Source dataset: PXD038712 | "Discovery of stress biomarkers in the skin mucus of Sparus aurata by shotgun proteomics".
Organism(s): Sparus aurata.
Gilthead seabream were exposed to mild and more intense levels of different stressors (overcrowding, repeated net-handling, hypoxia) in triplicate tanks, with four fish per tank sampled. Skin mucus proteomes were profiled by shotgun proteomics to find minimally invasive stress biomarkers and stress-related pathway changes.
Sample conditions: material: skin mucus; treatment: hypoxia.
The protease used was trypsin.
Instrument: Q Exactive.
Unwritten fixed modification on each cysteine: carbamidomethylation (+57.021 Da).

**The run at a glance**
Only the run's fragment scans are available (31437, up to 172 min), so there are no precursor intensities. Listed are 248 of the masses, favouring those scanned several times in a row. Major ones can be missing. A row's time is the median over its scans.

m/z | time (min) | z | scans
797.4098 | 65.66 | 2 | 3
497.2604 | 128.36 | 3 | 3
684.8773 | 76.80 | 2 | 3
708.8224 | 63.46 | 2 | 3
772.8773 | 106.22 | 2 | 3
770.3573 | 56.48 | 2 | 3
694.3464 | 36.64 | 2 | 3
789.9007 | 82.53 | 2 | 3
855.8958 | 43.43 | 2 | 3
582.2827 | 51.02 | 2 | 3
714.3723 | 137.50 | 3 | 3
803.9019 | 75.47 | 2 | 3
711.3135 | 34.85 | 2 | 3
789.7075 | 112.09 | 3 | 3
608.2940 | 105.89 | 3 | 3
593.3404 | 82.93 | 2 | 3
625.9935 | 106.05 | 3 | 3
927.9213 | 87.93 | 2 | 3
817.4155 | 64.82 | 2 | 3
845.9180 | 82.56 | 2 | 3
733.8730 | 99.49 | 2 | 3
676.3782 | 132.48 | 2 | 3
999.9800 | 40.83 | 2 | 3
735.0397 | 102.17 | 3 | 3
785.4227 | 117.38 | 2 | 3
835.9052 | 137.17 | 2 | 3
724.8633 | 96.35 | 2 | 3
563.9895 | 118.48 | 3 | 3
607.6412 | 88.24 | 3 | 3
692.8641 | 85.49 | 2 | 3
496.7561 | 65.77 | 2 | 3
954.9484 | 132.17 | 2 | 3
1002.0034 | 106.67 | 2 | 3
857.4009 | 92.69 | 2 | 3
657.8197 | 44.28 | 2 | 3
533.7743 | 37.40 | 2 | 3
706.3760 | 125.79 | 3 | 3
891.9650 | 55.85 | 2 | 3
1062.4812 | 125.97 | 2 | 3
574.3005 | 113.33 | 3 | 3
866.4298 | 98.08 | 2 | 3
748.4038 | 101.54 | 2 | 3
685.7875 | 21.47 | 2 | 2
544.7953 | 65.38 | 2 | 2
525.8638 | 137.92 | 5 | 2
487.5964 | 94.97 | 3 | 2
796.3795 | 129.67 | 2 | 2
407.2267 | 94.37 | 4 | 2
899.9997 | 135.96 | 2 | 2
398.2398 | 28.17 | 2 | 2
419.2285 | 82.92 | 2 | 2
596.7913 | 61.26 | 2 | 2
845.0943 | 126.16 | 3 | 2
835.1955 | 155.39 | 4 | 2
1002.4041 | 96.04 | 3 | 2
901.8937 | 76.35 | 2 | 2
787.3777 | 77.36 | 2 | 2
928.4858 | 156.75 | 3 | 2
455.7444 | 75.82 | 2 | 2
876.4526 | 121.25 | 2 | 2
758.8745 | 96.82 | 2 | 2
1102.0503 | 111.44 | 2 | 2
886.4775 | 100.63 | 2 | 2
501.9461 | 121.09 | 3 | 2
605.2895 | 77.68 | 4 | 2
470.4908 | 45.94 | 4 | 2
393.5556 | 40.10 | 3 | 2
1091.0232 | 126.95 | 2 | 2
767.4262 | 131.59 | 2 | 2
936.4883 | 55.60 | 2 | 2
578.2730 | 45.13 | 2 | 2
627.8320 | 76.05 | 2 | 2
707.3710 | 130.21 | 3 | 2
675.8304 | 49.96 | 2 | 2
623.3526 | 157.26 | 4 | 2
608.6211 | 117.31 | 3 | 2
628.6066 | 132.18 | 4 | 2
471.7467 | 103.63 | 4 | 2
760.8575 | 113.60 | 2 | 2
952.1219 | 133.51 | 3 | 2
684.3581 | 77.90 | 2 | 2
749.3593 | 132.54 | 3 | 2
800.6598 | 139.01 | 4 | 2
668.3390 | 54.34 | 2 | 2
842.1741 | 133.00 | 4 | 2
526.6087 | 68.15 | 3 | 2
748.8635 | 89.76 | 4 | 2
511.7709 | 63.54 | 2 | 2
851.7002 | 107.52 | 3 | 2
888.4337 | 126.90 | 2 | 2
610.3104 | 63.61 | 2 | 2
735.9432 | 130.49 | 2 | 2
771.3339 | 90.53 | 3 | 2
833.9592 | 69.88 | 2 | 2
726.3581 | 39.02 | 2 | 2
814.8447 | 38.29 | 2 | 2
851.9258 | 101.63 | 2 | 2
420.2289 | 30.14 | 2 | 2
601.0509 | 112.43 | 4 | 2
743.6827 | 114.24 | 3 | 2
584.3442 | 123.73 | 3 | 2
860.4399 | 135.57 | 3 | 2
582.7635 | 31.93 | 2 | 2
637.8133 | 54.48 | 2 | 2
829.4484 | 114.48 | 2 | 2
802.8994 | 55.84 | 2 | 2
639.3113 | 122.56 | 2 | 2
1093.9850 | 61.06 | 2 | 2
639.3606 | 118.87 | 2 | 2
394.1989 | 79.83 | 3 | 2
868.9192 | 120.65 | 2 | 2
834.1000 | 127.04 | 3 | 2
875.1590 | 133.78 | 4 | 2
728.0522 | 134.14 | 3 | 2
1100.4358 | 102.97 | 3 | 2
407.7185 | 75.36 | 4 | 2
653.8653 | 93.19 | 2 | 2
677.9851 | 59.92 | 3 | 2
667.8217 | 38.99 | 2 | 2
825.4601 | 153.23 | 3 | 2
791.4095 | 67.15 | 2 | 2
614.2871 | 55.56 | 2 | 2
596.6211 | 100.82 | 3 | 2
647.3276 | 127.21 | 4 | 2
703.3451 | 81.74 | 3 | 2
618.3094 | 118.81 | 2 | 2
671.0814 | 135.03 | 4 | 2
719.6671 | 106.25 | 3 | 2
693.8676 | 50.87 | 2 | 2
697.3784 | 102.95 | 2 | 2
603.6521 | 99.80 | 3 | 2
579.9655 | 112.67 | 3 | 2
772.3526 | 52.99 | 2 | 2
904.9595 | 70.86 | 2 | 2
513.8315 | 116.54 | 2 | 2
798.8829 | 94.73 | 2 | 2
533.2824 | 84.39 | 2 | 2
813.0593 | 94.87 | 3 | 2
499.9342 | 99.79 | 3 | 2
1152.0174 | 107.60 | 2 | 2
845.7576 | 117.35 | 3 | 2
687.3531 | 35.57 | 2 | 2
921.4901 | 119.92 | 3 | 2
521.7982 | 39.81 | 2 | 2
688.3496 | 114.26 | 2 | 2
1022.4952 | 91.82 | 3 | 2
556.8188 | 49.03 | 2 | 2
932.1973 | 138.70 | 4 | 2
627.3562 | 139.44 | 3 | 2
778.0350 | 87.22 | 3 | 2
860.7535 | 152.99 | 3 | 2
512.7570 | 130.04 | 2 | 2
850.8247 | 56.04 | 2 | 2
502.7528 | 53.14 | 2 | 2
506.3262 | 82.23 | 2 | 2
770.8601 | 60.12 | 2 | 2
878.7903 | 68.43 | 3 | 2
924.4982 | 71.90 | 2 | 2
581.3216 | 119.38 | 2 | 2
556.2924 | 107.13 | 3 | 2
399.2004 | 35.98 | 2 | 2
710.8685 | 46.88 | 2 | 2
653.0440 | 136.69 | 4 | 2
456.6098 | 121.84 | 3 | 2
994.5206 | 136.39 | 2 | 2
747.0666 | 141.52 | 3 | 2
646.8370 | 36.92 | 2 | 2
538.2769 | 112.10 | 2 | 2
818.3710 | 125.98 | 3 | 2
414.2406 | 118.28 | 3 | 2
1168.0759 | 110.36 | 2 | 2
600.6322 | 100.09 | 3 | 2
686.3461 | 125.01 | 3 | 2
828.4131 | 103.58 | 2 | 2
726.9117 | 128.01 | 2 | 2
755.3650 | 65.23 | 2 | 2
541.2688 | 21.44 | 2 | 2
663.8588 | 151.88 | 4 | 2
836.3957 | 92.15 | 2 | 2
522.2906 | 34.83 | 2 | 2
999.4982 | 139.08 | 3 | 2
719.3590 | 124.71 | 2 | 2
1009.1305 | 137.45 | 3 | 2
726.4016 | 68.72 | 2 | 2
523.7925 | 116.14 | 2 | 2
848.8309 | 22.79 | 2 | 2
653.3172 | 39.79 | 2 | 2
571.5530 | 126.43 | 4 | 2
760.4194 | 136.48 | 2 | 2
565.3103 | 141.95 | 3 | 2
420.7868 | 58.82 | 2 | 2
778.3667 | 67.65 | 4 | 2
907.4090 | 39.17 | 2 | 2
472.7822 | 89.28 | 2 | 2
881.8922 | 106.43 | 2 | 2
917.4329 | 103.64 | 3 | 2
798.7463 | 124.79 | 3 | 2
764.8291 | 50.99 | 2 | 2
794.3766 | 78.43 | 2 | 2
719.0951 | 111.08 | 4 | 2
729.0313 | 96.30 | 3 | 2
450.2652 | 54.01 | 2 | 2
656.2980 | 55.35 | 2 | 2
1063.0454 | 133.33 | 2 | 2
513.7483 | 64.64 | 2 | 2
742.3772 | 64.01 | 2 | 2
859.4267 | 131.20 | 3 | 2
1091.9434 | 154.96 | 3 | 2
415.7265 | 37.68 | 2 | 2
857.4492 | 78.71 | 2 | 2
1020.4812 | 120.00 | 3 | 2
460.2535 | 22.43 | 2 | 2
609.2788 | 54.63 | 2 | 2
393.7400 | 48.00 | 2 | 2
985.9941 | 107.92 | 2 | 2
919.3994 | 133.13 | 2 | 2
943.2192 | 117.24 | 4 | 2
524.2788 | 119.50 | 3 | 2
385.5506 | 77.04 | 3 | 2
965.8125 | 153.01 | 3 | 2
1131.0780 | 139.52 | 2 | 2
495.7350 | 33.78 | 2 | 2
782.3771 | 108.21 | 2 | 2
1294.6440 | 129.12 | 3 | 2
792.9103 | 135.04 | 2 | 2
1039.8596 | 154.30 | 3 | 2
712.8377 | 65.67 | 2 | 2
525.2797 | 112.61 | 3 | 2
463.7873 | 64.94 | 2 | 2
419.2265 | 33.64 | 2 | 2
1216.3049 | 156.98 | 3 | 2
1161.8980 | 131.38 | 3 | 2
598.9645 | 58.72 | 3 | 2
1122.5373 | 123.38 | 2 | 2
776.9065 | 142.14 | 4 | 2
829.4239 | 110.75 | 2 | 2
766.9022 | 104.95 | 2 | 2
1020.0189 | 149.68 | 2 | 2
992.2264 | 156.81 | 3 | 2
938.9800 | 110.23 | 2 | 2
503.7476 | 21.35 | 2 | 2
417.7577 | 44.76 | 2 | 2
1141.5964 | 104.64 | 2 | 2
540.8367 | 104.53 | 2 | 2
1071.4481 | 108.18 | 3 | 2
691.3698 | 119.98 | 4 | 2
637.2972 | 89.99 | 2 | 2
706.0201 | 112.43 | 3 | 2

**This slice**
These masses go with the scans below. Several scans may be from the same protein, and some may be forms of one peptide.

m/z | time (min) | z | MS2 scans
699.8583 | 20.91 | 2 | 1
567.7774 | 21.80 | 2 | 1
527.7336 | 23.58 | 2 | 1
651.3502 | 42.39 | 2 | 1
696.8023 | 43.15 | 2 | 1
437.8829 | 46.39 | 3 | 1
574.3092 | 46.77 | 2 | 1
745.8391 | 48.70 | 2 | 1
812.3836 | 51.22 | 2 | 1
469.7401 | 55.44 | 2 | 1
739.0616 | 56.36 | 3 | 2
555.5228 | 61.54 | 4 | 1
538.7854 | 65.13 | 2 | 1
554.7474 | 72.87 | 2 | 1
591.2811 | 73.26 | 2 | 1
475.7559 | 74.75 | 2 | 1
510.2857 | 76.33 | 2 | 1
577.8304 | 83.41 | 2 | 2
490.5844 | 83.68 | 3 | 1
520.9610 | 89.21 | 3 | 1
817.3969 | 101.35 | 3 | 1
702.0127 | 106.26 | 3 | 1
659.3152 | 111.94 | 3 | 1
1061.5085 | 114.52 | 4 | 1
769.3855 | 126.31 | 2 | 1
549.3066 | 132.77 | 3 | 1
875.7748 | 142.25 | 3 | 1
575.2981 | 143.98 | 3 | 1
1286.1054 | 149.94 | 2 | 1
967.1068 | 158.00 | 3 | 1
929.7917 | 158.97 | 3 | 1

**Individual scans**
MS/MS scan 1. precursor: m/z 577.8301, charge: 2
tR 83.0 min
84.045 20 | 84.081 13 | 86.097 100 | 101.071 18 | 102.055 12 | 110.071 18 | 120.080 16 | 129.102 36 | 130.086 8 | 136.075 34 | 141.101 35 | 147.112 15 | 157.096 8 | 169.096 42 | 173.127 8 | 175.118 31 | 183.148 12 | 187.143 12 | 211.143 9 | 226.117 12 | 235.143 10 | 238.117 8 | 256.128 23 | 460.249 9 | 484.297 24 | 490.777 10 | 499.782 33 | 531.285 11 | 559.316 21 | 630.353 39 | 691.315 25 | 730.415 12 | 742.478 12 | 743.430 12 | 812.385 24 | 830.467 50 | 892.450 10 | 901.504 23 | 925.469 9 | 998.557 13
Proposed peptides:
1) GVPASLAAEALR (confidence 0.99)
Source protein: Dimethylarginine dimethylaminohydrolase 1 (DDAH1, A0A671Y2H0)
Peak identities: y1 at 175.118, y5 at 559.316, y6 at 630.353, y7 at 743.430, y8 at 830.467, y9 at 901.504, y10 at 998.557, y10++ at 499.782, b2 at 157.096, y10-H2O++ at 490.777, a2 at 129.102, PA-CO internal at 141.101, PA internal at 169.096, PAS-H2O internal at 238.117, PAS internal at 256.128, E-H2O immonium at 84.045, L/I immonium at 86.097, E immonium at 102.055

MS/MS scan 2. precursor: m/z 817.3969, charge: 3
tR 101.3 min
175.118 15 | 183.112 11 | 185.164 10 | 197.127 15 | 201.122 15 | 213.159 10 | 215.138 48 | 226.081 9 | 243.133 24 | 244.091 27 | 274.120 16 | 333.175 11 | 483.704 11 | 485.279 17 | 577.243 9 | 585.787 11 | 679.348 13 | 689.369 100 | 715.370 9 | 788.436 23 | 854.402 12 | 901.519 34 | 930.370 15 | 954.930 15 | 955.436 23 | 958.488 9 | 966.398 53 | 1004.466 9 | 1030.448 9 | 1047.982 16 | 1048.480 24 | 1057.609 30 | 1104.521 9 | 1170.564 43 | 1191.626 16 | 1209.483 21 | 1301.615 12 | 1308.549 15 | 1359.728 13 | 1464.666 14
Proposed peptides:
1) ELLSVEDTVYMPDKDTEPVNR (confidence 0.99)
Source protein: DCC-interacting protein 13-beta (APPL2, A0A671YMC7)
Peak identities: y1 at 175.118, y4 at 485.279, y6 at 715.370, y8 at 958.488, y10 at 1170.564, y10++ at 585.787, y11 at 1301.615, y12 at 1464.666, y16++ at 954.930, y17++ at 1004.466, y18++ at 1047.982, y19++ at 1104.521, b2 at 243.133, a2 at 215.138, y16++ isotope at 955.436, y18++ isotope at 1048.480
Probably mixed in: LCSSQGVLVPGGFGVR, charge 2, m/z 816.93; its peaks: b2 at 274.120, y7 at 689.369, y8 at 788.436, y9 at 901.519, y11 at 1057.609, y14 at 1359.728

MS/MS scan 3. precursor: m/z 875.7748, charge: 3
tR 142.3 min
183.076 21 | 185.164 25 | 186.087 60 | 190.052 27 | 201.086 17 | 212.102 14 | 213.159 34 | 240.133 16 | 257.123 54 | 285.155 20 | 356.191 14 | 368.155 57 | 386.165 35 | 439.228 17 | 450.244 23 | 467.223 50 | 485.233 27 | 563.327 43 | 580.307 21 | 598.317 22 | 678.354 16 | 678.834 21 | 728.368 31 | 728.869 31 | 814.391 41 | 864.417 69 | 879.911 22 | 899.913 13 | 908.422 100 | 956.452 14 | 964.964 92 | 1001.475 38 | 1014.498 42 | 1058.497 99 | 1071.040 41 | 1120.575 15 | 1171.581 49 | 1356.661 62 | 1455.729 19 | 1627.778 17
Proposed peptides:
1) EAGQVLVLGMGDVGQLGHGEDIFQR (confidence 0.99)
Source protein: Regulator of chromosome condensation 1 (RCC1, A0A671W5U6)
Peak identities: y3 at 450.244, y4 at 563.327, y5 at 678.354, y7 at 864.417, y8 at 1001.475, y9 at 1058.497, y10 at 1171.581, y12 at 1356.661, y12++ at 678.834, y13 at 1455.729, y13++ at 728.368, y15 at 1627.778, y15++ at 814.391, y16++ at 879.911, y17++ at 908.422, y18++ at 964.964, y19++ at 1014.498, y20++ at 1071.040, y21++ at 1120.575, b2 at 201.086, b4 at 386.165, b5 at 485.233, b6 at 598.317, y17-NH3++ at 899.913, y18-NH3++ at 956.452, b2-H2O at 183.076, b4-H2O at 368.155, b5-H2O at 467.223, b6-H2O at 580.307, VL-CO internal at 185.164, GQ internal at 186.087, VL internal at 213.159, AGQ internal at 257.123, GQV internal at 285.155, AGQV internal at 356.191, y13++ isotope at 728.869

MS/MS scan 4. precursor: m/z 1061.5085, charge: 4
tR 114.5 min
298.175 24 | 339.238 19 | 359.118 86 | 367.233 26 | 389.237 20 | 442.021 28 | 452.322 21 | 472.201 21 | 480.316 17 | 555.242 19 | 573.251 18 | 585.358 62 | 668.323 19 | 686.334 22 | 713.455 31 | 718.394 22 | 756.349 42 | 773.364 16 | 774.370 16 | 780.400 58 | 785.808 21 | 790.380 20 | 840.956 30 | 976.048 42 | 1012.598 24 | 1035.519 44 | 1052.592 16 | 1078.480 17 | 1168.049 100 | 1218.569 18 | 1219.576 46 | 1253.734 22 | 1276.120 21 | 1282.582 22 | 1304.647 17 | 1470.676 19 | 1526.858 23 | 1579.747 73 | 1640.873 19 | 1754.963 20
Proposed peptides: no confident match
A peptide near this m/z would explain some peaks: IGPVLDSNALQAEVKPVLEK, charge 2, m/z 1060.60; its peaks: b4 at 367.233, y3 at 389.237, b5 at 480.316, y5 at 585.358, y6 at 713.455, y9 at 1012.598

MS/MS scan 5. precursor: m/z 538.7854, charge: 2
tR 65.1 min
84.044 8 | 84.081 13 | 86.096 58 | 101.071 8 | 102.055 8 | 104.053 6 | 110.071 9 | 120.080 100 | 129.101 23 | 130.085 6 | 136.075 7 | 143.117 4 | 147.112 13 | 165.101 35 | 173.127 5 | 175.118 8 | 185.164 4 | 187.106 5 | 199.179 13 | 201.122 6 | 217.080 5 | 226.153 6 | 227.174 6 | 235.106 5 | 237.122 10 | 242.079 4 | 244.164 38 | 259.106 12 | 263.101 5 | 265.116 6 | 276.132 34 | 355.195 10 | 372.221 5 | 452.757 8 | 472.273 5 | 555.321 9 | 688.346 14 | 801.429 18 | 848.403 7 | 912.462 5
Proposed peptides:
1) FQISEVEPK (confidence 0.99)
Source protein: N-terminal amino-acid N(alpha)-acetyltransferase NatA (NAA10, A0A671XQ41)
Peak identities: y1 at 147.112, y2 at 244.164, y4 at 472.273, y6 at 688.346, y7 at 801.429, b2 at 276.132, y1-H2O at 129.101, y1-NH3 at 130.085, y2-H2O at 226.153, y3-H2O at 355.195, y8-NH3 at 912.462, b2-NH3 at 259.106, IS-CO internal at 173.127, IS internal at 201.122, SE internal at 217.080, E-H2O immonium at 84.044, K-NH3 immonium at 84.081, L/I immonium at 86.096, Q immonium at 101.071, E immonium at 102.055, F immonium at 120.080

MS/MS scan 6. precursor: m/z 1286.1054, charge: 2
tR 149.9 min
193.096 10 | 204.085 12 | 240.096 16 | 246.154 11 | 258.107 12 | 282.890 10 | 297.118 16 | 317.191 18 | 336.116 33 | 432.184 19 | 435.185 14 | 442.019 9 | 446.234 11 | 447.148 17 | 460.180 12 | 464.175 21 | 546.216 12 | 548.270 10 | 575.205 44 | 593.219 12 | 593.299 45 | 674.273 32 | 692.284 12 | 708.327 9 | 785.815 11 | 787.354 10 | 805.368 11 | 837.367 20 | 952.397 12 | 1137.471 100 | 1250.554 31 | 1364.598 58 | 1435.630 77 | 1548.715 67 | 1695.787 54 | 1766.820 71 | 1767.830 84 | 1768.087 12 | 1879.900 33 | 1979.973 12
Proposed peptides:
1) EQGYDVIAFLANIGQDEDFEAAR (confidence 0.99)
Source protein: Argininosuccinate synthase (ASS1, A0A671YST2)
Peak identities: y2 at 246.154, y3 at 317.191, y4 at 446.234, y5 at 593.299, y6 at 708.327, y7 at 837.367, y8 at 952.397, y10 at 1137.471, y11 at 1250.554, y12 at 1364.598, y13 at 1435.630, y14 at 1548.715, y15 at 1695.787, y16 at 1766.820, y17 at 1879.900, b2 at 258.107, b5 at 593.219, b6 at 692.284, b7 at 805.368, b2-H2O at 240.096, b3-H2O at 297.118, b4-H2O at 460.180, b5-H2O at 575.205, b6-H2O at 674.273, b7-H2O at 787.354, GYD internal at 336.116, GYDV internal at 435.185, QGYD internal at 464.175, y16 isotope at 1767.830

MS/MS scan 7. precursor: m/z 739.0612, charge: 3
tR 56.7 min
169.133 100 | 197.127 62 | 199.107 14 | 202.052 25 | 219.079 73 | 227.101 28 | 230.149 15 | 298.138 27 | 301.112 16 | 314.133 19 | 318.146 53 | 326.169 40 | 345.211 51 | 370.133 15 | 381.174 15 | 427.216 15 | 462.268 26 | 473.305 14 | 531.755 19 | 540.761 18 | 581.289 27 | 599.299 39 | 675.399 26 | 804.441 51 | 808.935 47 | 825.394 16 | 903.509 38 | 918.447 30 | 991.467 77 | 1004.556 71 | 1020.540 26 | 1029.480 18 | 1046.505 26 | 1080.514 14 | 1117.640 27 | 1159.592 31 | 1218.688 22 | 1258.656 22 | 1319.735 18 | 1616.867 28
Proposed peptides: unknown

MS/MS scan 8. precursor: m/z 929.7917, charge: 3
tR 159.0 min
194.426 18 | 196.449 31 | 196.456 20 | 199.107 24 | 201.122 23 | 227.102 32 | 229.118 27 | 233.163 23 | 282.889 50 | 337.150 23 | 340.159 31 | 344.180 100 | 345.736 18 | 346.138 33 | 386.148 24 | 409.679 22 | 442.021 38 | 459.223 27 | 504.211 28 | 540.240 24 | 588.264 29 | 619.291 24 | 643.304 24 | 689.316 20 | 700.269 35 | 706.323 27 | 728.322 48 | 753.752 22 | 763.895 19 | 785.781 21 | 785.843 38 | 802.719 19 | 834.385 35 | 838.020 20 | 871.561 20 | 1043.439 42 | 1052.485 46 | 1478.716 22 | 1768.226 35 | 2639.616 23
Proposed peptides:
1) [Gln->pyro-Glu]-QFSLETGILADNIVFLPQNAECPEV (confidence 0.90)
Source protein: Prostaglandin D2 synthase b, tandem duplicate 1 (ptgdsb.1, A0A671WD66)
Peak identities: y3 at 344.180, y4 at 504.211, y9 at 1043.439, b3 at 346.138, b4 at 459.223, b5 at 588.264, b6 at 689.316, y2-H2O at 229.118, b7-H2O at 728.322, PQN internal at 340.159, PQNAE internal at 540.240, PQNAEC internal at 700.269

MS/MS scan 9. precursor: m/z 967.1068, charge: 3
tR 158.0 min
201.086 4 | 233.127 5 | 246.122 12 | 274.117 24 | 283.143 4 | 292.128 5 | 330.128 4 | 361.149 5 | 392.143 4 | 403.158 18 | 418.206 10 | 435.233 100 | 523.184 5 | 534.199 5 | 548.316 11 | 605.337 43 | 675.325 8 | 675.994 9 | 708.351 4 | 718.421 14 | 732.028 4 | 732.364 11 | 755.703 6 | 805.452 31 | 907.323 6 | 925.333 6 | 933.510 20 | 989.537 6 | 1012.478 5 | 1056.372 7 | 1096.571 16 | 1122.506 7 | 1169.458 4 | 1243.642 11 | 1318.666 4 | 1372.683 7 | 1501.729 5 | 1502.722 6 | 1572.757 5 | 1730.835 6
Proposed peptides:
1) SWEMFDEMIGTAEEFYQSLGIPYR (confidence 0.99)
Source protein: Serine--tRNA ligase, cytoplasmic (SARS1, A0A671UBC4)
Peak identities: y3 at 435.233, y4 at 548.316, y5 at 605.337, y6 at 718.421, y7 at 805.452, y8 at 933.510, y9 at 1096.571, y10 at 1243.642, y11 at 1372.683, y12 at 1501.729, y13 at 1572.757, y15 at 1730.835, b2 at 274.117, b3 at 403.158, b4 at 534.199, b7 at 925.333, b8 at 1056.372, b9 at 1169.458, y3-NH3 at 418.206, b7-H2O at 907.323, a2 at 246.122, AE internal at 201.086, YQ internal at 292.128, AEE internal at 330.128, FDE internal at 392.143, EMFD internal at 523.184, y12 isotope at 1502.722

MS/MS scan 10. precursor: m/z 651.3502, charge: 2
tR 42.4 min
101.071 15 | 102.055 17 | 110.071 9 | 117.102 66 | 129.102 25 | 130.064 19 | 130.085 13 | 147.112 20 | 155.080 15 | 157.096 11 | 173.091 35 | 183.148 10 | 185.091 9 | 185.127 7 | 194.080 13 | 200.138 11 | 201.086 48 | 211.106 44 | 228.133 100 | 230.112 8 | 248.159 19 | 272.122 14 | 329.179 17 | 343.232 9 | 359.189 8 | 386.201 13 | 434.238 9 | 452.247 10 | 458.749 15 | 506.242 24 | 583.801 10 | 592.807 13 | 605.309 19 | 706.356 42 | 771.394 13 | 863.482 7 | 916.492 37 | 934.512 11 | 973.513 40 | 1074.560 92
Proposed peptides: no confident match

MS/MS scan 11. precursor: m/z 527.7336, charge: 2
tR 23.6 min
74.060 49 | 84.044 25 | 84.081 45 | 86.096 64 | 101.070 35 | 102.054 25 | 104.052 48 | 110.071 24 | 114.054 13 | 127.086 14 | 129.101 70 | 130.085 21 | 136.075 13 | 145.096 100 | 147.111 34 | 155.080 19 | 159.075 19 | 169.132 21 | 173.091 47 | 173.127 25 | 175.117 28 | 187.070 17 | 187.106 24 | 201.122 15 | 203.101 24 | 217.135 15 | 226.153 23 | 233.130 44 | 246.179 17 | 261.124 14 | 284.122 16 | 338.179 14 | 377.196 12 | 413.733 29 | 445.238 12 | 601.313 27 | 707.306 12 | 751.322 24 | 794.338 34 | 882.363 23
Proposed peptides:
1) TAMEDTMQK (confidence 0.90)
Source protein: UMP-CMP kinase (CMPK1, A0A671WXY1)
Peak identities: y1 at 147.111, y6 at 751.322, y7 at 882.363, b2 at 173.091, y1-H2O at 129.101, y1-NH3 at 130.085, b2-H2O at 155.080, a1 at 74.060, a2 at 145.096, E-H2O immonium at 84.044, K-NH3 immonium at 84.081, Q immonium at 101.070, E immonium at 102.054, M immonium at 104.052

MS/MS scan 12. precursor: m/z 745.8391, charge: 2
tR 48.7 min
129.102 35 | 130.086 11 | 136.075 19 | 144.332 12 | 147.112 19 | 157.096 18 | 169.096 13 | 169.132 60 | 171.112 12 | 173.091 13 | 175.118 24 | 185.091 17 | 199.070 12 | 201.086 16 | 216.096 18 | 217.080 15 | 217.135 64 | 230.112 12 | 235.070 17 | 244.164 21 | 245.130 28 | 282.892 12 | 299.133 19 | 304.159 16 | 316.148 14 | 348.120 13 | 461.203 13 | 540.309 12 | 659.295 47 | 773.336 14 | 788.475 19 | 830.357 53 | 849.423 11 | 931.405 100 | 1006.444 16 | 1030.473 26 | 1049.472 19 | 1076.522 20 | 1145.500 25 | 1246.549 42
Proposed peptides:
1) LMTDVTGNPEEER (confidence 0.90)
Source protein: SWI/SNF related BAF chromatin remodeling complex subunit D2 (SMARCD2, A0A671UHL1)
Peak identities: y1 at 175.118, y2 at 304.159, y5 at 659.295, y6 at 773.336, y7 at 830.357, y8 at 931.405, y9 at 1030.473, y10 at 1145.500, y11 at 1246.549, b2 at 245.130, b4 at 461.203, a2 at 217.135, TD-H2O internal at 199.070, TD internal at 217.080, TDV internal at 316.148, MTD internal at 348.120

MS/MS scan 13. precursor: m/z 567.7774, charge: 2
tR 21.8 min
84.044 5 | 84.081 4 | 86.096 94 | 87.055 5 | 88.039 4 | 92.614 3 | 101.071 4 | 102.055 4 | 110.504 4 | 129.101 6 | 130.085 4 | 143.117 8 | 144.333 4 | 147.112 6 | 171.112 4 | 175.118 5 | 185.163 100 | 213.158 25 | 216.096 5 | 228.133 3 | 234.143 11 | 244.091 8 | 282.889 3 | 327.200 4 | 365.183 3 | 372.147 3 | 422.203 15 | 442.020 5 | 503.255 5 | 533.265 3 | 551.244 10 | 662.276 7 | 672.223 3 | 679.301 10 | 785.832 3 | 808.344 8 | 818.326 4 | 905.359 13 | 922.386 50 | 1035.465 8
Proposed peptides:
1) VINEQEGMSK (confidence 0.99)
Source protein: Argininosuccinate synthase (ASS1, A0A671YST2)
Peak identities: y1 at 147.112, y2 at 234.143, y3 at 365.183, y4 at 422.203, y5 at 551.244, y6 at 679.301, y7 at 808.344, y8 at 922.386, y9 at 1035.465, b2 at 213.158, b3 at 327.200, y1-H2O at 129.101, y1-NH3 at 130.085, y6-NH3 at 662.276, y8-NH3 at 905.359, a2 at 185.163, NE-CO internal at 216.096, IN internal at 228.133, NE internal at 244.091, NEQ internal at 372.147, E-H2O immonium at 84.044, K-NH3 immonium at 84.081, L/I immonium at 86.096, N immonium at 87.055, Q immonium at 101.071, E immonium at 102.055

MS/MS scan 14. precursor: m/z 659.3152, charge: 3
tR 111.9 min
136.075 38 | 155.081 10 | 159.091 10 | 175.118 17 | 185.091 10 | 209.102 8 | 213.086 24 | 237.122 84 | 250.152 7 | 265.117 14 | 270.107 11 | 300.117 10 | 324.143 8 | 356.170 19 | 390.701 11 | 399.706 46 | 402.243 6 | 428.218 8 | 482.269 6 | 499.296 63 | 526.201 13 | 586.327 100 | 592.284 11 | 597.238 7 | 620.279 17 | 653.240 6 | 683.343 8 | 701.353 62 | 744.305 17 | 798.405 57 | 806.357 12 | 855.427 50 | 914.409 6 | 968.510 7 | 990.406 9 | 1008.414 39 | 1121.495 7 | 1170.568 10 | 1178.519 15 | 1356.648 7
Proposed peptides:
1) TYFAHWSDLGPDSPQVR (confidence 0.99)
Source protein: Alpha-2 globin (Q19LH2)
Peak identities: y1 at 175.118, y3 at 402.243, y4 at 499.296, y4++ at 250.152, y5 at 586.327, y6 at 701.353, y7 at 798.405, y7++ at 399.706, y8 at 855.427, y8++ at 428.218, y9 at 968.510, y11 at 1170.568, y12 at 1356.648, b2 at 265.117, b5 at 620.279, b6 at 806.357, b8 at 1008.414, b9 at 1121.495, b10 at 1178.519, y4-NH3 at 482.269, y6-H2O at 683.343, y7-H2O++ at 390.701, b8-H2O at 990.406, a2 at 237.122, a5 at 592.284, GP internal at 155.081, SP internal at 185.091, AH internal at 209.102, PD internal at 213.086, GPD internal at 270.107, PDS internal at 300.117, HW internal at 324.143, FAH internal at 356.170, HWSD internal at 526.201, Y immonium at 136.075, W immonium at 159.091

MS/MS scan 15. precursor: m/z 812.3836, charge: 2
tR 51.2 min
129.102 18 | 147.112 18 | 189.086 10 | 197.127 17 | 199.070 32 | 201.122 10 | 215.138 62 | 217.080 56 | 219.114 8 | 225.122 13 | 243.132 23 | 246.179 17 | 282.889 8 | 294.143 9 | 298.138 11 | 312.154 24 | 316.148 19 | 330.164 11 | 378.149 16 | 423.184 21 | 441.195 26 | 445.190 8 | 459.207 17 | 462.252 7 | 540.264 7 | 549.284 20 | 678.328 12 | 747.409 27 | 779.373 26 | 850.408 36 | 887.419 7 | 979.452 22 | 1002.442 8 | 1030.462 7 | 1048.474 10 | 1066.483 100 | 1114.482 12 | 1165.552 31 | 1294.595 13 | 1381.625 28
Proposed peptides:
1) ELSEVSEATESTDVK (confidence 0.99)
Source protein: N-terminal amino-acid N(alpha)-acetyltransferase NatA (NAA10, A0A671XQ41)
Peak identities: y1 at 147.112, y2 at 246.179, y4 at 462.252, y5 at 549.284, y6 at 678.328, y7 at 779.373, y8 at 850.408, y9 at 979.452, y10 at 1066.483, y11 at 1165.552, y12 at 1294.595, y13 at 1381.625, b2 at 243.132, b3 at 330.164, b4 at 459.207, y1-H2O at 129.102, y10-H2O at 1048.474, b2-H2O at 225.122, b3-H2O at 312.154, b4-H2O at 441.195, b5-H2O at 540.264, a2 at 215.138, ST internal at 189.086, SE-H2O internal at 199.070, LS internal at 201.122, SE internal at 217.080, SEV-H2O internal at 298.138, SEV internal at 316.148, EVSE internal at 445.190

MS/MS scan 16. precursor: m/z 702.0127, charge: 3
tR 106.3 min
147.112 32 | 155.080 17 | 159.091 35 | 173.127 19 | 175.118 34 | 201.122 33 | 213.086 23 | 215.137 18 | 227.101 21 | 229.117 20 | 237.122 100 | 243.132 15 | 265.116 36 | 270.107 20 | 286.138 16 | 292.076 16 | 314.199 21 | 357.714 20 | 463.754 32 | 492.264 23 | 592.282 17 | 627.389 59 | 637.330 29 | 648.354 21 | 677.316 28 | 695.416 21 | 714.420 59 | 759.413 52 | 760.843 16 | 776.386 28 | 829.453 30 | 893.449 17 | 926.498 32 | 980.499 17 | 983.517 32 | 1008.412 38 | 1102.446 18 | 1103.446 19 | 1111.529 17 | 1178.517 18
Compared with scan 14, this peptide measures about 128.09 Da heavier. Shared peaks include that scan's b2, b8 and b10. Moved by the same mass, divided by the ion's charge: that scan's y4 to 627.389 (y5 here), y4++ to 314.199 (y5++ here), y5 to 714.420 (y6 here), y6 to 829.453 (y7 here), y7 to 926.498 (y8 here).
Proposed peptides:
1) TYFAHWSDLGPDSPQVRK (confidence 0.90)
Source protein: Alpha-2 globin (Q19LH2)
Peak identities: y1 at 147.112, y5 at 627.389, y5++ at 314.199, y6 at 714.420, y6++ at 357.714, y7 at 829.453, y8 at 926.498, y8++ at 463.754, y9 at 983.517, y9++ at 492.264, b2 at 265.116, b8 at 1008.412, b10 at 1178.517, a2 at 237.122, GP internal at 155.080, DL-CO internal at 201.122, PD internal at 213.086, DL internal at 229.117, GPD internal at 270.107, DLG internal at 286.138, W immonium at 159.091

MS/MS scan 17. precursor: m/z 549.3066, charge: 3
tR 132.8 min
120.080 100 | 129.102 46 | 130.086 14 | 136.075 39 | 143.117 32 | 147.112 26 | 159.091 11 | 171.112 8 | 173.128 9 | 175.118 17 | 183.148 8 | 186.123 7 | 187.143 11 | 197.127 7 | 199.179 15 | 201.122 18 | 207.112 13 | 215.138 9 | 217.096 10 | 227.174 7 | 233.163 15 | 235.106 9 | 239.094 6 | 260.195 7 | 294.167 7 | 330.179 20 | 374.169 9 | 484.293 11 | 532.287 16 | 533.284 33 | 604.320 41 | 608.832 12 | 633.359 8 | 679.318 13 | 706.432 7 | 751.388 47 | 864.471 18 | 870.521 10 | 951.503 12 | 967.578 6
Proposed peptides:
1) LRDFM[Oxidation]PPGLTEIIK (confidence 0.90)
Source protein: Serine--tRNA ligase, cytoplasmic (SARS1, A0A671UBC4)
Peak identities: y1 at 147.112, y2 at 260.195, y3++ at 187.143, y8 at 870.521, y9 at 967.578, y9++ at 484.293, b4 at 532.287, b5 at 679.318, y1-H2O at 129.102, y1-NH3 at 130.086, F immonium at 120.080

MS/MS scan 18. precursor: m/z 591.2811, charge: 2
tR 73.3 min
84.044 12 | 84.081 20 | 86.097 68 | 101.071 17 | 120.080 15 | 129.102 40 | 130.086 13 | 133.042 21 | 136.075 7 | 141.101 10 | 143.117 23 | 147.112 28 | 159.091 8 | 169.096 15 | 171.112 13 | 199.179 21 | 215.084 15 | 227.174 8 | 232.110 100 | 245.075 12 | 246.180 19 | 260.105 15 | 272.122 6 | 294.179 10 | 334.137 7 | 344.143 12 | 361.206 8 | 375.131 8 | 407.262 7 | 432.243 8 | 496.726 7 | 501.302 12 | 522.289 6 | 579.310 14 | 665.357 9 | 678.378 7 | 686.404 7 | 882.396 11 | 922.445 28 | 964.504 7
Proposed peptides:
1) CVDEVFADVK (confidence 0.99)
Source protein: UMP-CMP kinase (CMPK1, A0A671WXY1)
Peak identities: y1 at 147.112, y2 at 246.180, y3 at 361.206, y4 at 432.243, y5 at 579.310, y6 at 678.378, y8 at 922.445, b2 at 260.105, b3 at 375.131, y1-H2O at 129.102, y1-NH3 at 130.086, a1 at 133.042, a2 at 232.110, DE internal at 245.075, FAD internal at 334.137, VDE internal at 344.143, E-H2O immonium at 84.044, K-NH3 immonium at 84.081, F immonium at 120.080

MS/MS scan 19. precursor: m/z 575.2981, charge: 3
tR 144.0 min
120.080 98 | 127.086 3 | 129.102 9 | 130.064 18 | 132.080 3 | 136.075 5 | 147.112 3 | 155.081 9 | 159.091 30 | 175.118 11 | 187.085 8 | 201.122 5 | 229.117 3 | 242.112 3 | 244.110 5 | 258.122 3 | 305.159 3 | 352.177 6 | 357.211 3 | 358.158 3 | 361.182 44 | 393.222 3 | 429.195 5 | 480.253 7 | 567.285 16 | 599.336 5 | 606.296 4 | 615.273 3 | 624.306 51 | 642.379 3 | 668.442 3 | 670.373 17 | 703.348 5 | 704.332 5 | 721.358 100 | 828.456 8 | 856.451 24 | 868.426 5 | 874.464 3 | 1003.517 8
Proposed peptides:
1) KLDLEAWFPGSSAFR (confidence 0.99)
Source protein: Serine--tRNA ligase, cytoplasmic (SARS1, A0A671UBC4)
Peak identities: y1 at 175.118, y3 at 393.222, y4 at 480.253, y5 at 567.285, y6 at 624.306, y7 at 721.358, y7++ at 361.182, y8 at 868.426, b3 at 357.211, b5 at 599.336, b6 at 670.373, b7 at 856.451, b8 at 1003.517, y2-NH3 at 305.159, y6-H2O at 606.296, y7-H2O at 703.348, y7-NH3 at 704.332, y7-H2O++ at 352.177, a6 at 642.379, a7 at 828.456, PG-CO internal at 127.086, PG internal at 155.081, LD-CO internal at 201.122, LD internal at 229.117, PGS internal at 242.112, AW internal at 258.122, DLE internal at 358.158, DLEA internal at 429.195, F immonium at 120.080, W immonium at 159.091

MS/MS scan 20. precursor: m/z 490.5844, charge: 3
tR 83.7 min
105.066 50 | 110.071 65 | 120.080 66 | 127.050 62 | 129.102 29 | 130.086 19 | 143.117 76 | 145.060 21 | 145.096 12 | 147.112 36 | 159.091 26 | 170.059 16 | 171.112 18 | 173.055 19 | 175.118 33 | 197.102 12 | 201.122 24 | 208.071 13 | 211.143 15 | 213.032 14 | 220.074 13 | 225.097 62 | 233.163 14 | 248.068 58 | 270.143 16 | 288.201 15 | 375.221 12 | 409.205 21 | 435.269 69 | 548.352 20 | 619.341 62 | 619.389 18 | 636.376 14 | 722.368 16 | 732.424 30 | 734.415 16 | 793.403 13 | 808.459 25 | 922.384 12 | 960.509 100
Proposed peptides:
1) GDISHPEDAIFIR (confidence 0.99)
Source protein: Mitotic checkpoint protein BUB3 (BUB3, A0A671Y7E4)
Peak identities: y1 at 175.118, y2 at 288.201, y3 at 435.269, y4 at 548.352, y5 at 619.389, y6 at 734.415, y8 at 960.509, b2 at 173.055, b9 at 922.384, a2 at 145.060, H immonium at 110.071, F immonium at 120.080

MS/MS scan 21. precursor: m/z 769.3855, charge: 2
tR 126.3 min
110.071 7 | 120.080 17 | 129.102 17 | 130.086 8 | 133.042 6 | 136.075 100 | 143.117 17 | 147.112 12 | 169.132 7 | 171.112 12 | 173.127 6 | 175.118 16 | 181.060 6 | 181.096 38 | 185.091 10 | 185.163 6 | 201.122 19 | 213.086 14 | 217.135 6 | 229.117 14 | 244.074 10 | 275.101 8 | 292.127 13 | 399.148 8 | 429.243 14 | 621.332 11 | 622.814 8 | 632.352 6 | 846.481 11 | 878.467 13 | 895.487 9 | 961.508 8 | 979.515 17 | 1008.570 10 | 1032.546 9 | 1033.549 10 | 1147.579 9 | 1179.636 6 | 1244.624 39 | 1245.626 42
Proposed peptides:
1) GDEEVITTLQSFAK (confidence 0.60)
2) SLSGCPRATSAM[Oxidation]RK (confidence 0.10)
Source protein: DCC-interacting protein 13-beta (APPL2, A0A671YMC7), if the peptide is right
Peak identities (top candidate): y1 at 147.112, y8 at 895.487, y9 at 1008.570, y1-H2O at 129.102, y1-NH3 at 130.086, y2-NH3 at 201.122, y8-NH3 at 878.467, F immonium at 120.080

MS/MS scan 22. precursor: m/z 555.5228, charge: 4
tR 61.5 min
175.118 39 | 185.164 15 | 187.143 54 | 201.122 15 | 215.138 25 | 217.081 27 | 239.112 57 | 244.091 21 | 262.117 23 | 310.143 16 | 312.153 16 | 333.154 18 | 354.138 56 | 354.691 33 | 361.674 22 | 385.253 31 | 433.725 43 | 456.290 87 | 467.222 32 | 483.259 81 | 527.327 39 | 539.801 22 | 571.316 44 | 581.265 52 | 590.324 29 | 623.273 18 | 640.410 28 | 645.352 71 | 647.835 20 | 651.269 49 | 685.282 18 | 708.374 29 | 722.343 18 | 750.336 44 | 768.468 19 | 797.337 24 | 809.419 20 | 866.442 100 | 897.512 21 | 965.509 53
Proposed peptides:
1) THDLNTDQDTIVGTHDAPIR (confidence 0.99)
Source protein: Mitotic checkpoint protein BUB3 (BUB3, A0A671Y7E4)
Peak identities: y1 at 175.118, y3 at 385.253, y4 at 456.290, y5 at 571.316, y6 at 708.374, y6++ at 354.691, y7 at 809.419, y8 at 866.442, y8++ at 433.725, y9 at 965.509, y9++ at 483.259, y10++ at 539.801, y11++ at 590.324, y12++ at 647.835, b2 at 239.112, b3 at 354.138, b4 at 467.222, b5 at 581.265, b7 at 797.337, TI-CO internal at 187.143, TI internal at 215.138, TD internal at 217.081, DQ internal at 244.091

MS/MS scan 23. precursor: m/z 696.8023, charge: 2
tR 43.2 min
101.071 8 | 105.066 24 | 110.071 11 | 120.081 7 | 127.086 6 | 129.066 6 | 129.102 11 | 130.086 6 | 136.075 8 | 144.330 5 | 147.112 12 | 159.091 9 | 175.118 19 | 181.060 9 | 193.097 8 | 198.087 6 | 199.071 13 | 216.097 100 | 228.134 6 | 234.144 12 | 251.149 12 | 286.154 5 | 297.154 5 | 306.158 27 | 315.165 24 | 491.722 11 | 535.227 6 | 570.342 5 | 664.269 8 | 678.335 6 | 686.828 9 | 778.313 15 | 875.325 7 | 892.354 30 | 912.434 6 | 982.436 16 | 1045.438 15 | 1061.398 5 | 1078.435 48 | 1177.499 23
Proposed peptides:
1) SQVWNNENDMR (confidence 0.99)
Source protein: Prostaglandin D2 synthase b, tandem duplicate 1 (ptgdsb.1, A0A671WD66)
Peak identities: y1 at 175.118, y2 at 306.158, y4 at 535.227, y5 at 664.269, y6 at 778.313, y7 at 892.354, y8 at 1078.435, y9 at 1177.499, b2 at 216.097, b3 at 315.165, y7-NH3 at 875.325, y8-NH3 at 1061.398, b2-H2O at 198.087, b2-NH3 at 199.071, b3-H2O at 297.154, QV internal at 228.134, VW internal at 286.154, Q immonium at 101.071, W immonium at 159.091

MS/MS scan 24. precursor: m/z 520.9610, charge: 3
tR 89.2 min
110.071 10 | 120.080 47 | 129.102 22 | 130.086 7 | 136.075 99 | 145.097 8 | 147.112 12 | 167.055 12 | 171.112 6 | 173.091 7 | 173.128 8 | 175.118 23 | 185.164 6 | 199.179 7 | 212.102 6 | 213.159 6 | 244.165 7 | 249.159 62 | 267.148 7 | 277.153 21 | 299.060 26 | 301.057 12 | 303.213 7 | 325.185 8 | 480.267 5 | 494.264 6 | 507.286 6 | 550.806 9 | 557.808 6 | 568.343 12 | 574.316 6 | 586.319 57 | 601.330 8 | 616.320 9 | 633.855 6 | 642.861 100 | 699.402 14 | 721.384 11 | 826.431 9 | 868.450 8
Proposed peptides:
1) YLLGTAVARPCIAR (confidence 0.99)
Source protein: Argininosuccinate synthase (ASS1, A0A671YST2)
Peak identities: y1 at 175.118, y5 at 616.320, y9++ at 507.286, y10++ at 557.808, y11++ at 586.319, y12++ at 642.861, y13++ at 699.402, b2 at 277.153, y7-NH3 at 826.431, y12-H2O++ at 633.855, b6-H2O at 601.330, a2 at 249.159, TA-CO internal at 145.097, LG internal at 171.112, TA internal at 173.091, Y immonium at 136.075

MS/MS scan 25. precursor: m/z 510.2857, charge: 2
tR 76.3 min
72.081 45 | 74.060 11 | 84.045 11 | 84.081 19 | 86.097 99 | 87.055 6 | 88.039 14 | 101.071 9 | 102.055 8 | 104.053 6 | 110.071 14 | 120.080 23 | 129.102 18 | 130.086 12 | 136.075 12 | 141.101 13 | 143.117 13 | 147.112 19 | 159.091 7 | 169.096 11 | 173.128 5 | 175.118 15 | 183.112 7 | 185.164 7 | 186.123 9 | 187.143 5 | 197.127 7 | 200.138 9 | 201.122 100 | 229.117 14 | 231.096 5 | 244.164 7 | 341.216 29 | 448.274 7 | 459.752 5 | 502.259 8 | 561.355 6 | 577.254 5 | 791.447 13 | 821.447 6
Proposed peptides:
1) DLTEISTLK (confidence 0.99)
Source protein: DCC-interacting protein 13-beta (APPL2, A0A671YMC7)
Peak identities: y1 at 147.112, y4 at 448.274, y5 at 561.355, y7 at 791.447, b2 at 229.117, y1-H2O at 129.102, y1-NH3 at 130.086, a1 at 88.039, a2 at 201.122, TE internal at 231.096, T immonium at 74.060, E-H2O immonium at 84.045, K-NH3 immonium at 84.081, L/I immonium at 86.097, E immonium at 102.055

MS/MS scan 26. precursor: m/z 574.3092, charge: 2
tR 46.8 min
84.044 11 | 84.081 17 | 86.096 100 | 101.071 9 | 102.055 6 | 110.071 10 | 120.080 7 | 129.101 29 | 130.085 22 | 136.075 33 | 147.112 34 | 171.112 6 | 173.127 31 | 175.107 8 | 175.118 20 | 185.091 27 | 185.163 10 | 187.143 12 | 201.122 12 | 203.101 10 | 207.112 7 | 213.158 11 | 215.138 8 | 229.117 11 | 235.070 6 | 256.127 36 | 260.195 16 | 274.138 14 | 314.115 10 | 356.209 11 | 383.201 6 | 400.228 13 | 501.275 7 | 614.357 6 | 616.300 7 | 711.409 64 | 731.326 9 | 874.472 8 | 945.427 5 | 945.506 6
Proposed peptides:
1) TTAYPTIPQR (confidence 0.99)
Source protein: Zinc finger CCCH domain-containing protein 14 (zc3h14, A0A671V9Q2)
Peak identities: y1 at 175.118, y3 at 400.228, y5 at 614.357, y6 at 711.409, y6++ at 356.209, y7 at 874.472, y8 at 945.506, b2 at 203.101, b3 at 274.138, y3-NH3 at 383.201, b2-H2O at 185.091, b3-H2O at 256.127, a2 at 175.107, TI-CO internal at 187.143, TI internal at 215.138, Q-NH3 immonium at 84.044, L/I immonium at 86.096, Q immonium at 101.071, Y immonium at 136.075

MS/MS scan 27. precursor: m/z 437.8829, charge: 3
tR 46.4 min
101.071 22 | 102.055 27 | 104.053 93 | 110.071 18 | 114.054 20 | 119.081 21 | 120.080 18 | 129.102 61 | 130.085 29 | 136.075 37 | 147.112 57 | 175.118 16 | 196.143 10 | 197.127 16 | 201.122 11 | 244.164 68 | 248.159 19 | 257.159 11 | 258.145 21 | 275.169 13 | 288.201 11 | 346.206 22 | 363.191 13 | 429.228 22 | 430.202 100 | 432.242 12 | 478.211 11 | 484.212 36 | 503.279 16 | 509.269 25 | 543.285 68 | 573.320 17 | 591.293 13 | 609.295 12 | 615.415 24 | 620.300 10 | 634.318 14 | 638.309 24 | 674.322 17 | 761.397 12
Proposed peptides:
1) GRTDLMEYAQK (confidence 0.99)
Source protein: Argininosuccinate synthase (ASS1, A0A671YST2)
Peak identities: y1 at 147.112, y2 at 275.169, y3 at 346.206, y4 at 509.269, y5 at 638.309, b4 at 430.202, b5 at 543.285, b6 at 674.322, y1-H2O at 129.102, y1-NH3 at 130.085, y2-H2O at 257.159, y2-NH3 at 258.145, y5-H2O at 620.300, Q immonium at 101.071, E immonium at 102.055, M immonium at 104.053, Y immonium at 136.075

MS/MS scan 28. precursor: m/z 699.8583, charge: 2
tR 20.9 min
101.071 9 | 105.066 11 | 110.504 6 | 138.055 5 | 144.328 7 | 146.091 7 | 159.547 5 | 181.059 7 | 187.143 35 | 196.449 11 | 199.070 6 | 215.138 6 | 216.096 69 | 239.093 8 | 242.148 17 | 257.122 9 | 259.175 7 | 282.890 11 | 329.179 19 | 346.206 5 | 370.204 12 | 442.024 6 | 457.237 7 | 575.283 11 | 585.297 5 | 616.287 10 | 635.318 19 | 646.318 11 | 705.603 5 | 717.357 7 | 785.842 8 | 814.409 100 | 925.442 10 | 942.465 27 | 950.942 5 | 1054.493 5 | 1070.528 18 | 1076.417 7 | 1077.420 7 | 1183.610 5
Proposed peptides:
1) SQLQQPAAGSQQR (confidence 0.99)
Source protein: Zinc finger CCCH domain-containing protein 14 (zc3h14, A0A671V9Q2)
Peak identities: y5 at 575.283, y6 at 646.318, y7 at 717.357, y8 at 814.409, y9 at 942.465, y10 at 1070.528, y11 at 1183.610, b2 at 216.096, b3 at 329.179, b4 at 457.237, b5 at 585.297, y9-NH3 at 925.442, b2-NH3 at 199.070, QL internal at 242.148, QQ internal at 257.122, QLQ internal at 370.204, Q immonium at 101.071

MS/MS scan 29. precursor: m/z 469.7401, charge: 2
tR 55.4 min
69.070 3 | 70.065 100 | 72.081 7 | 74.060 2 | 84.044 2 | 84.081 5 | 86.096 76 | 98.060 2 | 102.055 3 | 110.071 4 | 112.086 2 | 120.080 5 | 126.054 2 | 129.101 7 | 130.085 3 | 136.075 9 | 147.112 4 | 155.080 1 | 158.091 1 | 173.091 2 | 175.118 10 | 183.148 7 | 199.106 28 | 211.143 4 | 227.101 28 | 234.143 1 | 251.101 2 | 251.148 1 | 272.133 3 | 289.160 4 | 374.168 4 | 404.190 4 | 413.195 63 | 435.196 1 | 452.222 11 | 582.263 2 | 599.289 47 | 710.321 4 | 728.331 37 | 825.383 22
Proposed peptides:
1) IPEFYNR (confidence 0.99)
Source protein: Argininosuccinate synthase (ASS1, A0A671YST2)
Peak identities: y1 at 175.118, y2 at 289.160, y3 at 452.222, y4 at 599.289, y5 at 728.331, y6 at 825.383, y6++ at 413.195, b2 at 211.143, y1-NH3 at 158.091, y2-NH3 at 272.133, y3-NH3 at 435.196, y4-NH3 at 582.263, y5-H2O at 710.321, y6-H2O++ at 404.190, a2 at 183.148, PE-CO internal at 199.106, PE internal at 227.101, PEF internal at 374.168, P immonium at 70.065, E-H2O immonium at 84.044, L/I immonium at 86.096, E immonium at 102.055, R-NH3 immonium at 112.086, F immonium at 120.080, Y immonium at 136.075

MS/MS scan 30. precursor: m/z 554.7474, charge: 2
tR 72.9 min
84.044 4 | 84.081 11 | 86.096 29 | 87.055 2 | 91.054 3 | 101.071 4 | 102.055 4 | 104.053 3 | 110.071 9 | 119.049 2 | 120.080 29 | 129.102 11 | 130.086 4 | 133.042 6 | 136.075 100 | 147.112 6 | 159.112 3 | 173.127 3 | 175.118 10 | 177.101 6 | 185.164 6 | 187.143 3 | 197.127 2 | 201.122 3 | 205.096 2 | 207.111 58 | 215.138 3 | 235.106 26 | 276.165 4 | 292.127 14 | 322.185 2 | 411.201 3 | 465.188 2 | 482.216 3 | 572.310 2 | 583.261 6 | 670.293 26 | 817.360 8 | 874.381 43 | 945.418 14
Proposed peptides:
1) YAGFSTCFR (confidence 0.99)
Source protein: Serine--tRNA ligase, cytoplasmic (SARS1, A0A671UBC4)
Peak identities: y1 at 175.118, y2 at 322.185, y3 at 482.216, y4 at 583.261, y5 at 670.293, y6 at 817.360, y7 at 874.381, y8 at 945.418, b2 at 235.106, b3 at 292.127, y3-NH3 at 465.188, a2 at 207.111, GF-CO internal at 177.101, GF internal at 205.096, F immonium at 120.080, C(cam) immonium at 133.042, Y immonium at 136.075

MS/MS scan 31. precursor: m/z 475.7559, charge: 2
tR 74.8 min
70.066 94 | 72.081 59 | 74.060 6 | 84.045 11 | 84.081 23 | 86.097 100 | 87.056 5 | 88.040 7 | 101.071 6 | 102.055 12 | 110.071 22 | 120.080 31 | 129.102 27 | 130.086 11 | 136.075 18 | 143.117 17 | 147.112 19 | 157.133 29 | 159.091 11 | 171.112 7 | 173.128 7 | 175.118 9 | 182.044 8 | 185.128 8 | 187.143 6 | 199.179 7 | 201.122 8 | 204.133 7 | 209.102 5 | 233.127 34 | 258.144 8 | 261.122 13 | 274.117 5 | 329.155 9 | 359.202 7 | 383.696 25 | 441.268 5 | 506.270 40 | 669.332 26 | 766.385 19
Proposed peptides:
1) ALPYFSPR (confidence 0.90)
Source protein: Trafficking protein particle complex subunit (TRAPPC1, A0A671V1H1)
Peak identities: y1 at 175.118, y3 at 359.202, y4 at 506.270, y5 at 669.332, y6 at 766.385, y6++ at 383.696, b2 at 185.128, a2 at 157.133, PY-CO internal at 233.127, PY internal at 261.122, P immonium at 70.066, L/I immonium at 86.097, F immonium at 120.080, Y immonium at 136.075

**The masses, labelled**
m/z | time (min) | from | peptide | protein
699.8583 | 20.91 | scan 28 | SQLQQPAAGSQQR | zc3h14
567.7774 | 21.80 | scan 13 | VINEQEGMSK | ASS1
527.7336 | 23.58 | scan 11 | TAMEDTMQK | CMPK1
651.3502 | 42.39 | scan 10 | unknown | -
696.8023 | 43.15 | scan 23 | SQVWNNENDMR | ptgdsb.1
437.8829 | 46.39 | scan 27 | GRTDLMEYAQK | ASS1
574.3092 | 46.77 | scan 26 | TTAYPTIPQR | zc3h14
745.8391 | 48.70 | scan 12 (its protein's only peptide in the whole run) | LMTDVTGNPEEER | SMARCD2 (rests on one peptide)
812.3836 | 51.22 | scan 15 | ELSEVSEATESTDVK | NAA10
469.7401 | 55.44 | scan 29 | IPEFYNR | ASS1
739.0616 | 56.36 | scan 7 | unknown | -
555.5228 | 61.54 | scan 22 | THDLNTDQDTIVGTHDAPIR | BUB3
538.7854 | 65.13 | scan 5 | FQISEVEPK | NAA10
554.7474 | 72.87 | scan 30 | YAGFSTCFR | SARS1
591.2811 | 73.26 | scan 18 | CVDEVFADVK | CMPK1
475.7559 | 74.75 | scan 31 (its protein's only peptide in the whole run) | ALPYFSPR | TRAPPC1 (rests on one peptide)
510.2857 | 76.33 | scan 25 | DLTEISTLK | APPL2
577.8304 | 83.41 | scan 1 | GVPASLAAEALR | DDAH1
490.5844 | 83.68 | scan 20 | GDISHPEDAIFIR | BUB3
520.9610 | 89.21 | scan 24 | YLLGTAVARPCIAR | ASS1
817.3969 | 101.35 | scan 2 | ELLSVEDTVYMPDKDTEPVNR | APPL2
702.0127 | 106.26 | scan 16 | TYFAHWSDLGPDSPQVRK | Alpha-2 globin (Q19LH2)
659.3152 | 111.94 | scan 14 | TYFAHWSDLGPDSPQVR | Alpha-2 globin (Q19LH2)
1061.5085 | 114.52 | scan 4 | unknown | -
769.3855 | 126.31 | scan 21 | GDEEVITTLQSFAK (uncertain) | APPL2, if the peptide is right
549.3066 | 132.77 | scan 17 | LRDFM[Oxidation]PPGLTEIIK | SARS1
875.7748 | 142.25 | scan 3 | EAGQVLVLGMGDVGQLGHGEDIFQR | RCC1
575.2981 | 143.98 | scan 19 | KLDLEAWFPGSSAFR | SARS1
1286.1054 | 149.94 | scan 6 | EQGYDVIAFLANIGQDEDFEAAR | ASS1
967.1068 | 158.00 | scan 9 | SWEMFDEMIGTAEEFYQSLGIPYR | SARS1
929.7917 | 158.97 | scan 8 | [Gln->pyro-Glu]-QFSLETGILADNIVFLPQNAECPEV | ptgdsb.1

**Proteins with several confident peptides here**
- Scans 2 and 25: 2 peptides of DCC-interacting protein 13-beta (APPL2, A0A671YMC7). These scans cover residues 183-191 and 314-334 of its 723 residues. Scan 21 may belong here too.
- Scans 5 and 15: 2 peptides of N-terminal amino-acid N(alpha)-acetyltransferase NatA (NAA10, A0A671XQ41). These scans cover residues 128-136 and 199-213 of its 220 residues.
- Scans 6, 13, 24, 27 and 29: 5 peptides of Argininosuccinate synthase (ASS1, A0A671YST2). These scans cover residues 25-47, 86-99, 146-152, 155-165 and 234-243 of its 412 residues.
- Scans 8 and 23: 2 peptides of Prostaglandin D2 synthase b, tandem duplicate 1 (ptgdsb.1, A0A671WD66). These scans cover residues 141-151 and 196-220 of its 220 residues.
- Scans 9, 17, 19 and 30: 4 peptides of Serine--tRNA ligase, cytoplasmic (SARS1, A0A671UBC4). These scans cover residues 336-344, 379-402, 418-432 and 498-511 of its 553 residues.
- Scans 11 and 18: 2 peptides of UMP-CMP kinase (CMPK1, A0A671WXY1). These scans cover residues 97-105 and 203-212 of its 219 residues.
- Scans 14 and 16: 2 peptides of Alpha-2 globin (Q19LH2). These scans cover residues 42-59 of its 143 residues.
- Scans 20 and 22: 2 peptides of Mitotic checkpoint protein BUB3 (BUB3, A0A671Y7E4). These scans cover residues 81-100 and 302-314 of its 326 residues.
- Scans 26 and 28: 2 peptides of Zinc finger CCCH domain-containing protein 14 (zc3h14, A0A671V9Q2). These scans cover residues 324-333 and 431-443 of its 686 residues.